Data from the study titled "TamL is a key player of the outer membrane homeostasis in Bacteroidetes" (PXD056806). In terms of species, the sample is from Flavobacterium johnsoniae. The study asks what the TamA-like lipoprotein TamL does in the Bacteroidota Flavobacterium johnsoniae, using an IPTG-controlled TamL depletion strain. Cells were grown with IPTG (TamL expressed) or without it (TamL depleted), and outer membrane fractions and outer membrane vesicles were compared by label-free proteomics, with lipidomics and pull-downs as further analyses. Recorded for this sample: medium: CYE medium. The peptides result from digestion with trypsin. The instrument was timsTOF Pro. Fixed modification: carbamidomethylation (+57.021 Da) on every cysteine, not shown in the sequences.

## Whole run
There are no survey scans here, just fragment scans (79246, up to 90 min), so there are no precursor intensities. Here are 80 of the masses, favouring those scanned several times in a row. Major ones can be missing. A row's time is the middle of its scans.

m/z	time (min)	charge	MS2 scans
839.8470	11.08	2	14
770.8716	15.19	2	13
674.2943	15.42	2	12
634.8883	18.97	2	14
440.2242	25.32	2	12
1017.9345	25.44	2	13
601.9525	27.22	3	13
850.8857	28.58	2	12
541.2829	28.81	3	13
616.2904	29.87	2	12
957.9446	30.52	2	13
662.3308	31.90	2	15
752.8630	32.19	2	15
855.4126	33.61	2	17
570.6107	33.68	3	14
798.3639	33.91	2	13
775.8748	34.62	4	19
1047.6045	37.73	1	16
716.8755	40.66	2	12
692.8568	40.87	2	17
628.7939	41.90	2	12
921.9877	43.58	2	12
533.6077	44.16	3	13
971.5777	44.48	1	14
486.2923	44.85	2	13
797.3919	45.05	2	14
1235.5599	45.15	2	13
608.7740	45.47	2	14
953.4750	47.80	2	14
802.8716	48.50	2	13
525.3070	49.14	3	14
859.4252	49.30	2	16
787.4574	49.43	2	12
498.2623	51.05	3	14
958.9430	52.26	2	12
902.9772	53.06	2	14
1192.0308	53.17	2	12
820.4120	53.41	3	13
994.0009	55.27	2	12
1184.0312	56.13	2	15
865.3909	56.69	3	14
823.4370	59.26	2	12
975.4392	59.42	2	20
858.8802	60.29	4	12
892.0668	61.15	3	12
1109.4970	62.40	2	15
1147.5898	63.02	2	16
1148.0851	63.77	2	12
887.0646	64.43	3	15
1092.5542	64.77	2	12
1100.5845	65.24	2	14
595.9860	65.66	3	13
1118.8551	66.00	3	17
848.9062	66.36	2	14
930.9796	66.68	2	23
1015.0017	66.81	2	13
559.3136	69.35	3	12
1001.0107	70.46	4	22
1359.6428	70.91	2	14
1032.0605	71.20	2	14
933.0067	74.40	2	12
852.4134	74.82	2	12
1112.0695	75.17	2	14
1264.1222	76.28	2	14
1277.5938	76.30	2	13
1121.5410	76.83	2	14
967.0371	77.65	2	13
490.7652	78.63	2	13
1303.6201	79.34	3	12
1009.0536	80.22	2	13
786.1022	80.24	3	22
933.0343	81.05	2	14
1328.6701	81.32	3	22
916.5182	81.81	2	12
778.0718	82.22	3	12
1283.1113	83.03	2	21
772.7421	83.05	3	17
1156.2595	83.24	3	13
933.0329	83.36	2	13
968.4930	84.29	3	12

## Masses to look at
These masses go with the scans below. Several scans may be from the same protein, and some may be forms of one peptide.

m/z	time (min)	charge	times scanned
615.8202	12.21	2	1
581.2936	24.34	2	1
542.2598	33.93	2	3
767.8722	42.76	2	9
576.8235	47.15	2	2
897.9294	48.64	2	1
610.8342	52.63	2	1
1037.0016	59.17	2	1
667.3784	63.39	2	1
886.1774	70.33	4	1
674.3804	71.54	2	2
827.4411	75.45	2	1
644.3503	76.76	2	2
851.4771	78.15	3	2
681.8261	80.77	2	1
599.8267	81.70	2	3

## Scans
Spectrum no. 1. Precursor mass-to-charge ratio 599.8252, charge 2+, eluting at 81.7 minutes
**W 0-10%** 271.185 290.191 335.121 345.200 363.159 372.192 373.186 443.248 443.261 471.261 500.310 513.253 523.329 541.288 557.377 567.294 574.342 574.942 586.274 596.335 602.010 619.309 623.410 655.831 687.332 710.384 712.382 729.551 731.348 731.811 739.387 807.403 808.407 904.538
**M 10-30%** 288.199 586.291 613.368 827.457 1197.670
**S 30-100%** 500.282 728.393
Best match: [-17.0265]-QIFVDLPDIR
Assignment confidence: almost certain
From: ATP-dependent zinc metalloprotease FtsH (ftsH, A5FGN4)
Marked peaks:
y2 288.199
y4 500.282
y5 613.368
y6 728.393
y7 827.457
b3 372.192
b4 471.261
b5 586.291
y5-NH3 596.335
y6-H2O 710.384

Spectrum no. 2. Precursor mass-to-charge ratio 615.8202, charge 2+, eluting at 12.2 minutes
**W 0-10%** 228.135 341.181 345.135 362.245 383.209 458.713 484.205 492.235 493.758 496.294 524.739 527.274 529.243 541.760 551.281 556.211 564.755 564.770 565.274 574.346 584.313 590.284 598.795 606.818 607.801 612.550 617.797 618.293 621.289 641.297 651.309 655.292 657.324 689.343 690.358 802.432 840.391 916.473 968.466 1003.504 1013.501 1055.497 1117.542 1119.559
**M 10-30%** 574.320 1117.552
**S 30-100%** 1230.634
Best match: LNSNLDPDKSK
Assignment confidence: almost certain
From: SusC-like TonB-dependent receptor (Fjoh_4095, A5FCH0)
Marked peaks:
y3 362.245
y5 574.320
y6 689.343
y7 802.432
y8 916.473
y9 1003.504
y10 1117.552
b2 228.135
b6 657.324
precursor-H2O²⁺ 606.818
precursor 1230.634
internal PDK 341.181

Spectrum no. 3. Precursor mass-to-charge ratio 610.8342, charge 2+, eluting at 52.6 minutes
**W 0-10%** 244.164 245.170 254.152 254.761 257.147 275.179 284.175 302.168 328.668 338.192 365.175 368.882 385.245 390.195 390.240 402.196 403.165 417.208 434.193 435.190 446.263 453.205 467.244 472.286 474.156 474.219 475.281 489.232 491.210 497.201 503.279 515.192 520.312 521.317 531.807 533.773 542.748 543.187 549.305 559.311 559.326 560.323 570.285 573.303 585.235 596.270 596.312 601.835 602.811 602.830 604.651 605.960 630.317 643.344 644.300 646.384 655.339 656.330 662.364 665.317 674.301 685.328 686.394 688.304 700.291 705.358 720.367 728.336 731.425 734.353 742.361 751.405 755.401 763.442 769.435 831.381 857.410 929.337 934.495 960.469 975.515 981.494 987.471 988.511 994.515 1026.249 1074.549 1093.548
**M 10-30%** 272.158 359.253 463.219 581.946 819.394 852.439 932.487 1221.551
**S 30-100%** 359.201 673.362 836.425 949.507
Best match: ASLLYNSLSPR
Assignment confidence: almost certain
From: NDP-sugar epimerase, includes UDP-GlcNAc-inverting 4,6-dehydratase FlaA1 and capsular polysaccharide biosynthesis protein EpsC (SAMN05444388_103313, A0A1M5L326)
Marked peaks:
y3 359.201
y4 472.286
y5 559.326
y6 673.362
y7 836.425
y9²⁺ 531.807
b3 272.158
b4 385.245
b6 662.364
b9 949.507
y6-NH3 656.330
y6-NH3²⁺ 328.668
y7-NH3 819.394
b3-H2O 254.152
b9-NH3 932.487
a3 244.164
precursor-H2O²⁺ 601.835
internal LLY 390.240
internal NSLS 402.196

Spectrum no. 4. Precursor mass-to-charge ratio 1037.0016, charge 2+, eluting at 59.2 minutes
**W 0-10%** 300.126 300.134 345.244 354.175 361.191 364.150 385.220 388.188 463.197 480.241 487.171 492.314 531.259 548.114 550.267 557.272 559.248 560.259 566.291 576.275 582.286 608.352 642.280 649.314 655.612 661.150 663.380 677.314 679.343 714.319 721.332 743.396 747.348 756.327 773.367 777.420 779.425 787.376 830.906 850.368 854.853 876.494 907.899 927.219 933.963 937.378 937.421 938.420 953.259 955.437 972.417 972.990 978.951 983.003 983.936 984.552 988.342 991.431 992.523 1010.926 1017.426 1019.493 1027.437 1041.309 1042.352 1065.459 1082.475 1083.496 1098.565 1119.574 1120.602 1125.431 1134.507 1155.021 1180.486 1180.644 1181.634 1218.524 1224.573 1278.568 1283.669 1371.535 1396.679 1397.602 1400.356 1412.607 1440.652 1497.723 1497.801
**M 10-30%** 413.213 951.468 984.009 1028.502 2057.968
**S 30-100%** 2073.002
Best match: GNQIYTNYQDVNGNFVVK
Assignment confidence: almost certain
From: Type 9 secretion system plug protein N-terminal domain-containing protein (SAMN05444388_101146, A0A1M5FX00)
Marked peaks:
y3 345.244
y4 492.314
y6 663.380
y7 777.420
y8 876.494
y10 1119.574
y12 1396.679
y13 1497.723
y14²⁺ 830.906
y16²⁺ 951.468
b3 300.134
b4 413.213
b5 576.275
b6 677.314
b9 1082.475
b5-NH3 559.248
b7-H2O 773.367
b9-NH3 1065.459
b10-NH3 1180.486
b11-H2O 1278.568
a4 385.220
precursor-NH3²⁺ 1028.502
precursor 2073.002

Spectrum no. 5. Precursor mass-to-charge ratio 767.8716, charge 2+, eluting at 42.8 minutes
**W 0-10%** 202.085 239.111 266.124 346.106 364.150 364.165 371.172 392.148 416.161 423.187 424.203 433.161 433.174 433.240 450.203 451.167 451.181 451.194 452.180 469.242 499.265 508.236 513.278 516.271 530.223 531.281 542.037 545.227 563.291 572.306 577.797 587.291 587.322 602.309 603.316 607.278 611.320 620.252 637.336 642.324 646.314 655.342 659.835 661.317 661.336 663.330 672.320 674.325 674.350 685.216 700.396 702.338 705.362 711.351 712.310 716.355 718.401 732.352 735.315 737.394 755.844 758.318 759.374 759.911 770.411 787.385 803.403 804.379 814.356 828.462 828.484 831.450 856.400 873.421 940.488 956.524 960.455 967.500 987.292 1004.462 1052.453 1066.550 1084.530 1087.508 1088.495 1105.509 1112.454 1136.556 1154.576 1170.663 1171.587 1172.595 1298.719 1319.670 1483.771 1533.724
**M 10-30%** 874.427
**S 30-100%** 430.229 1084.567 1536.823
Best match: SEFSPLASNATPEGK
Assignment confidence: almost certain
From: Chemotaxis protein MotB (SAMN05444388_10823, A0A1M6PAU9)
Marked peaks:
y4 430.229
y5 531.281
y6 602.309
y7 716.355
y8 803.403
y9 874.427
y11 1084.567
y12 1171.587
y13²⁺ 659.835
b3 364.150
b4 451.181
b6 661.317
b7 732.352
b10 1004.462
b11 1105.509
y9-H2O 856.400
y11-H2O 1066.550
y12-NH3 1154.576
y12-NH3²⁺ 577.797
b4-H2O 433.174
b5-H2O 530.223
b11-H2O 1087.508
b11-NH3 1088.495
a4 423.187

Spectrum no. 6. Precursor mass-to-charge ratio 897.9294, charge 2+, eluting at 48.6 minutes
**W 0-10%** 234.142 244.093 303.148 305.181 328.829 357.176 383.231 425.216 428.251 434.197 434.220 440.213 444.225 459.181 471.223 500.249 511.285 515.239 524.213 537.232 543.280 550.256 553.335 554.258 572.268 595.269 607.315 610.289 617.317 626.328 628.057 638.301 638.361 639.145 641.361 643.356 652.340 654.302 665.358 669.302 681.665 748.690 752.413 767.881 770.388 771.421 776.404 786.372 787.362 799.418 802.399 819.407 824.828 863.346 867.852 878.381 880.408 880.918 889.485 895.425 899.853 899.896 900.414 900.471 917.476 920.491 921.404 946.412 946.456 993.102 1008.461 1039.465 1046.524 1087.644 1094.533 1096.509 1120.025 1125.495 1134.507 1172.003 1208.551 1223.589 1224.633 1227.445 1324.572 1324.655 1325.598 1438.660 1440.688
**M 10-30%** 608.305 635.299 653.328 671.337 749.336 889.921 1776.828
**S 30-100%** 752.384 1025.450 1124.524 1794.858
Best match: no confident match

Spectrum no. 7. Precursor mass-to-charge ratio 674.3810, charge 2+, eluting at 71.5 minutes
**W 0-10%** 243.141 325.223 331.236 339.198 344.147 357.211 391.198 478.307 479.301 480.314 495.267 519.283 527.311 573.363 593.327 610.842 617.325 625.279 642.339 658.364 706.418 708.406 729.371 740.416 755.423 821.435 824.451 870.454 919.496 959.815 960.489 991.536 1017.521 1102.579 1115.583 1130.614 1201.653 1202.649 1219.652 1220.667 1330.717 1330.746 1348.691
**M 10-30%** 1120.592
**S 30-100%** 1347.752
Best match: KVEGLDLDFLAK
Assignment confidence: almost certain
From: ATP-dependent zinc metalloprotease FtsH (ftsH, A5FGN4)
Marked peaks:
y3 331.236
y4 478.307
y5 593.327
y6 706.418
y7 821.435
y9 991.536
y10 1120.592
y11 1219.652
b3 357.211
b5 527.311
b6 642.339
b7 755.423
b8 870.454
b9 1017.521
b10 1130.614
b11 1201.653
y10-H2O 1102.579
y11-NH3 1202.649
b3-H2O 339.198
precursor 1347.752

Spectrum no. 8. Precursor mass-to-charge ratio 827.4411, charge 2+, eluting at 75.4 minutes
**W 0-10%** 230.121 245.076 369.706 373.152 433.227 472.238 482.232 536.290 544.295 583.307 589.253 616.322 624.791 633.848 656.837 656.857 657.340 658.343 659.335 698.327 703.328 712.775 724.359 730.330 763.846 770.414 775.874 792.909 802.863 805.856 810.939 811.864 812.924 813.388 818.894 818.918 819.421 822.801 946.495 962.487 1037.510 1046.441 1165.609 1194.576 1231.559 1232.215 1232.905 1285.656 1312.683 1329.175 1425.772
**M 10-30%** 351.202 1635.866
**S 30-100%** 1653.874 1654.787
Best match: EVIFKDDLETIFGK
Assignment confidence: highly likely
From: ATP-dependent zinc metalloprotease FtsH (ftsH, A5FGN4)
Marked peaks:
y3 351.202
y9 1037.510
y10 1165.609
y10²⁺ 583.307
y11 1312.683
y11²⁺ 656.837
y12 1425.772
b8-NH3²⁺ 472.238
b11-H2O 1285.656
precursor-NH3²⁺ 818.918
precursor 1653.874
y11²⁺ M+1 657.340
precursor-NH3²⁺ M+1 819.421

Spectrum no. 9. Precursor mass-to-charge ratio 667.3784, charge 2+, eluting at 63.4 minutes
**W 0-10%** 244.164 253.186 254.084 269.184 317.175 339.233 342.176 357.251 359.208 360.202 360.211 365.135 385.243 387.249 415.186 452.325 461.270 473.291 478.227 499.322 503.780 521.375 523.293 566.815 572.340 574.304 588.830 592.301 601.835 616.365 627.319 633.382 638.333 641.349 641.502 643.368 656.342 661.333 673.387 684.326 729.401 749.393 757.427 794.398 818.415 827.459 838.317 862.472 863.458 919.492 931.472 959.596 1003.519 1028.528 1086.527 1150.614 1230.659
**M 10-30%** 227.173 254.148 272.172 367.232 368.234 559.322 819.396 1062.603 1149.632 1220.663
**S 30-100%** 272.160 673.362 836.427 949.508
Compared with scan 3, this peptide measures about 113.09 Da heavier. Recurring here: scan 3's y3, y5, y6 and y7. Shifted by that mass: scan 3's b3 to 385.243 (b4 here), b9 to 1062.603 (b10 here).
Best match: IASLLYNSLSPR
Assignment confidence: almost certain
From: NDP-sugar epimerase, includes UDP-GlcNAc-inverting 4,6-dehydratase FlaA1 and capsular polysaccharide biosynthesis protein EpsC (SAMN05444388_103313, A0A1M5L326)
Marked peaks:
y2 272.172
y3 359.208
y5 559.322
y6 673.362
y7 836.427
y8 949.508
y10 1149.632
y11 1220.663
b3 272.160
b4 385.243
b8 862.472
b10 1062.603
y3-NH3 342.176
y6-NH3 656.342
y7-H2O 818.415
y7-NH3 819.396
y9-NH3²⁺ 523.293
y11-H2O²⁺ 601.835
b3-H2O 254.148
b4-H2O 367.232
b7-H2O 757.427
a3 244.164
a4 357.251
internal LYNS 478.227

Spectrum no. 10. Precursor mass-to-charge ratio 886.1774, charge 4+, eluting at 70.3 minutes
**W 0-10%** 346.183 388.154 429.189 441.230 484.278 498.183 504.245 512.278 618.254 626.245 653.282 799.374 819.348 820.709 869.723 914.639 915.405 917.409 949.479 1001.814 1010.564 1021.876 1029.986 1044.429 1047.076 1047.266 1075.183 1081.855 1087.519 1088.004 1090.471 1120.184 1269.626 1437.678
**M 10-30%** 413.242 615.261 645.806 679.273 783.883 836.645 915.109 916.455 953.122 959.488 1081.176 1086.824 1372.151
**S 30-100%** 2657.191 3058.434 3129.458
Best match: ALVEAGEEPTETEIKPIVGCEFNICENHLDK
Assignment confidence: about even
From: DNA polymerase III subunit alpha (Fjoh_1310, A5FKC9), if the peptide is right
Marked peaks:
y4 512.278
y7 915.405
y23²⁺ 1372.151
y23³⁺ 915.109
y26 3058.434
y27 3129.458
y28³⁺ 1086.824
b4 413.242
b5 484.278
b8 799.374
internal EFNI 504.245

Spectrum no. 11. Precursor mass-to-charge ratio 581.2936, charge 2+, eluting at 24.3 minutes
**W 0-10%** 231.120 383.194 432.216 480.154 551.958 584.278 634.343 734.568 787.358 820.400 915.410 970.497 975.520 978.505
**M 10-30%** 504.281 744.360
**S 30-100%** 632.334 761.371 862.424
Best match: GEITESIQER
Assignment confidence: almost certain
From: DNA polymerase III subunit alpha (Fjoh_1310, A5FKC9)
Marked peaks:
y3 432.216
y5 632.334
y6 761.371
y7 862.424
y8 975.520
y6-NH3 744.360
b4-H2O 383.194

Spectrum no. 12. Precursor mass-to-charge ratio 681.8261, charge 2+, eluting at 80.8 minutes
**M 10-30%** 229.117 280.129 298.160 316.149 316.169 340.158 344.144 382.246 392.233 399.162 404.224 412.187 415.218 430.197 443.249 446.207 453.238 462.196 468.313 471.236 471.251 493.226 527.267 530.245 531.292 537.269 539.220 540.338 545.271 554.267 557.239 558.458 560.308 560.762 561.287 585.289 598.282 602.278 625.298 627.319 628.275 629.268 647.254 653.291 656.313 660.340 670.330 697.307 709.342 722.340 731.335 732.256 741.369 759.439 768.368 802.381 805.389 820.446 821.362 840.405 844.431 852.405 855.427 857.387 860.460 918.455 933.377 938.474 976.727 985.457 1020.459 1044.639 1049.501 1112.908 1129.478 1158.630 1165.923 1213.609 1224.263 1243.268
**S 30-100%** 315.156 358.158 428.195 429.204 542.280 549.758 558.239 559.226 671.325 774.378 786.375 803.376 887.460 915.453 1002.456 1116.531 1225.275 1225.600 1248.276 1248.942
Best match: LDEIAEMLNSIN[+0.9840]
Assignment confidence: more likely than not
Other candidates: LDEIAEMLN[+0.9840]SIN, less likely
From: Chemotaxis protein MotB (SAMN05444388_10823, A0A1M6PAU9)
Marked peaks for the first candidate:
y5 561.287
y7 821.362
b2 229.117
b3 358.158
b4 471.251
b5 542.280
b6 671.325
b7 802.381
b8 915.453
b10 1116.531
y3-H2O 316.149
y4-H2O 430.197
y7-H2O 803.376
b4-H2O 453.238
a4 443.249
internal MLNS 446.207

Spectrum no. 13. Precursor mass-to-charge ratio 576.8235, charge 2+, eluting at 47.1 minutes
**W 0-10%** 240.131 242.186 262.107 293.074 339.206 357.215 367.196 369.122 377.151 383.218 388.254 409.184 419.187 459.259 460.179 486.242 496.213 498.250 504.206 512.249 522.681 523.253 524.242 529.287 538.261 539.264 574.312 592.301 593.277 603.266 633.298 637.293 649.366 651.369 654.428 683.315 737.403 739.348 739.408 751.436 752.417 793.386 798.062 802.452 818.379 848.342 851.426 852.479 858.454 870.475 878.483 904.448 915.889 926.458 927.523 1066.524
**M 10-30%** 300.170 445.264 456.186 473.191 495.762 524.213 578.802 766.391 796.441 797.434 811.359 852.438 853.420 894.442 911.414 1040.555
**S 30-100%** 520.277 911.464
Best match: LKDFNFLQK
Assignment confidence: about even
Other candidates: LKDFNFIQK, about even
From: ATP-dependent zinc metalloprotease FtsH (ftsH, A5FGN4)
Marked peaks for the first candidate:
y3 388.254
y5 649.366
y6 796.441
y7 911.464
y8²⁺ 520.277
b2 242.186
b3 357.215
b7 878.483
y7-NH3 894.442
b3-H2O 339.206
internal DFNF 524.213

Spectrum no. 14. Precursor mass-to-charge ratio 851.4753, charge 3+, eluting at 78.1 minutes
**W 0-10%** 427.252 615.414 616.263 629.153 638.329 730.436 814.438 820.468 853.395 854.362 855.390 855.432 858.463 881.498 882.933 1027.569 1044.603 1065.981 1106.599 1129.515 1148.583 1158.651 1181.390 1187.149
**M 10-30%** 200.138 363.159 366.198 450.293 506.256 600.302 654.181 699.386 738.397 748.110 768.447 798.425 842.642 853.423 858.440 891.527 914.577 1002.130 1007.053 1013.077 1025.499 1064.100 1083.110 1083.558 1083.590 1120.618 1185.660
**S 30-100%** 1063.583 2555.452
Best match: AIEILEENKDKLNQLADILIEK
Assignment confidence: about even
From: ATP-dependent zinc metalloprotease FtsH (ftsH, A5FGN4), if the peptide is right
Marked peaks:
y5 615.414
y6 730.436
y17²⁺ 1007.053
y18²⁺ 1063.583
b4 427.252
b7 798.425

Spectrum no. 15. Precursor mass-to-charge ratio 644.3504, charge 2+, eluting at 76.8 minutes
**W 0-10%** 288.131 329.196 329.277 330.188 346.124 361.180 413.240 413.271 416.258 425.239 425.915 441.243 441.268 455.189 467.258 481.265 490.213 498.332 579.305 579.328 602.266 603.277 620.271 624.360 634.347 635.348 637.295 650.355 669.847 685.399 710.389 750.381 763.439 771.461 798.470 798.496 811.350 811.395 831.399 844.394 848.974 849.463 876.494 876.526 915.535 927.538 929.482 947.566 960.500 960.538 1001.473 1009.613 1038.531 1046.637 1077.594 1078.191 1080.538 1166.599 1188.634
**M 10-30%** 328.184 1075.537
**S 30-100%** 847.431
Best match: VLDLPLFEADR
Assignment confidence: almost certain
From: DNA polymerase III subunit alpha (Fjoh_1310, A5FKC9)
Marked peaks:
y3 361.180
y4 490.213
y5 637.295
y6 750.381
y7 847.431
y8 960.500
y9 1075.537
y10 1188.634
b3 328.184
b4 441.268
b7 798.470
y5-NH3 620.271
a4 413.271
precursor-H2O²⁺ 635.348
Probably co-isolated: EIVALIAYIQR [z=2] - b4 413.240, y3 416.258, y5 650.355, y6 763.439, y7 876.526, y8 947.566

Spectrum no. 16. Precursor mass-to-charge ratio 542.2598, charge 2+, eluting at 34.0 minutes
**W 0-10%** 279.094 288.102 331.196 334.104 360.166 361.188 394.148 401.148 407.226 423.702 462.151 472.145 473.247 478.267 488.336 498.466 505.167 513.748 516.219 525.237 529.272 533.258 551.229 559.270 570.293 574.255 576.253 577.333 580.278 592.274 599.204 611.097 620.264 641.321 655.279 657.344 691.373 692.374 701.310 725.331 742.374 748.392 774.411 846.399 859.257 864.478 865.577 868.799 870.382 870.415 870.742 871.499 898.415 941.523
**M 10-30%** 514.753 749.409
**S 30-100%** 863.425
Best match: GYDLNNIM[+15.9949]K
Assignment confidence: highly likely
From: Carboxypeptidase-like regulatory domain-containing protein (SAMN05444388_105209, A0A1M5P2J0)
Marked peaks:
y3 407.226
y6 748.392
y7 863.425
y8²⁺ 513.748
y7-NH3 846.399
y7-NH3²⁺ 423.702
precursor-H2O²⁺ 533.258

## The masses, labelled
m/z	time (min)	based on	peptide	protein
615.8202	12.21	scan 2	LNSNLDPDKSK	SusC-like TonB-dependent receptor (A5FCH0)
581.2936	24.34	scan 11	GEITESIQER	DNA polymerase III subunit alpha (A5FKC9)
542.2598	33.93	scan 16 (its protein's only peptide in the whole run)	GYDLNNIM[+15.9949]K	Carboxypeptidase-like regulatory domain-containing protein (A0A1M5P2J0) (rests on one peptide)
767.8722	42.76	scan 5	SEFSPLASNATPEGK	Chemotaxis protein MotB (A0A1M6PAU9)
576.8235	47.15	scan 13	LKDFNFLQK (I or L uncertain)	ftsH
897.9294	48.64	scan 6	no label	-
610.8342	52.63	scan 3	ASLLYNSLSPR	NDP-sugar epimerase, includes UDP-GlcNAc-inverting 4,6-dehydratase FlaA1 and capsular polysaccharide biosynthesis protein EpsC (A0A1M5L326)
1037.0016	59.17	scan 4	GNQIYTNYQDVNGNFVVK	Type 9 secretion system plug protein N-terminal domain-containing protein (A0A1M5FX00)
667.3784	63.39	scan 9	IASLLYNSLSPR	NDP-sugar epimerase, includes UDP-GlcNAc-inverting 4,6-dehydratase FlaA1 and capsular polysaccharide biosynthesis protein EpsC (A0A1M5L326)
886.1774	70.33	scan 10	ALVEAGEEPTETEIKPIVGCEFNICENHLDK (uncertain)	DNA polymerase III subunit alpha (A5FKC9), if the peptide is right
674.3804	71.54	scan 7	KVEGLDLDFLAK	ftsH
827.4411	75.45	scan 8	EVIFKDDLETIFGK	ftsH
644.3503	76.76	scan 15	VLDLPLFEADR	DNA polymerase III subunit alpha (A5FKC9)
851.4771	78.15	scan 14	AIEILEENKDKLNQLADILIEK (uncertain)	ftsH, if the peptide is right
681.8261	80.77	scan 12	LDEIAEMLNSIN[+0.9840] (site uncertain)	Chemotaxis protein MotB (A0A1M6PAU9)
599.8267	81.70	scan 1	[-17.0265]-QIFVDLPDIR	ftsH

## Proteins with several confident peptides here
- Scans 1, 7, 8 and 13: 4 peptides of ATP-dependent zinc metalloprotease FtsH (ftsH, A5FGN4). These scans cover residues 124-132, 357-366, 381-392 and 616-629 of its 641 residues. Scan 14 may belong here too.
- Scans 3 and 9: 2 peptides of NDP-sugar epimerase, includes UDP-GlcNAc-inverting 4,6-dehydratase FlaA1 and capsular polysaccharide biosynthesis protein EpsC (SAMN05444388_103313, A0A1M5L326). These scans cover residues 9-20 of its 655 residues.
- Scans 5 and 12: 2 peptides of Chemotaxis protein MotB (SAMN05444388_10823, A0A1M6PAU9). These scans cover residues 275-289 and 303-314 of its 314 residues.
- Scans 11 and 15: 2 peptides of DNA polymerase III subunit alpha (Fjoh_1310, A5FKC9). These scans cover residues 603-612 and 736-746 of its 1510 residues. Scan 10 may belong here too.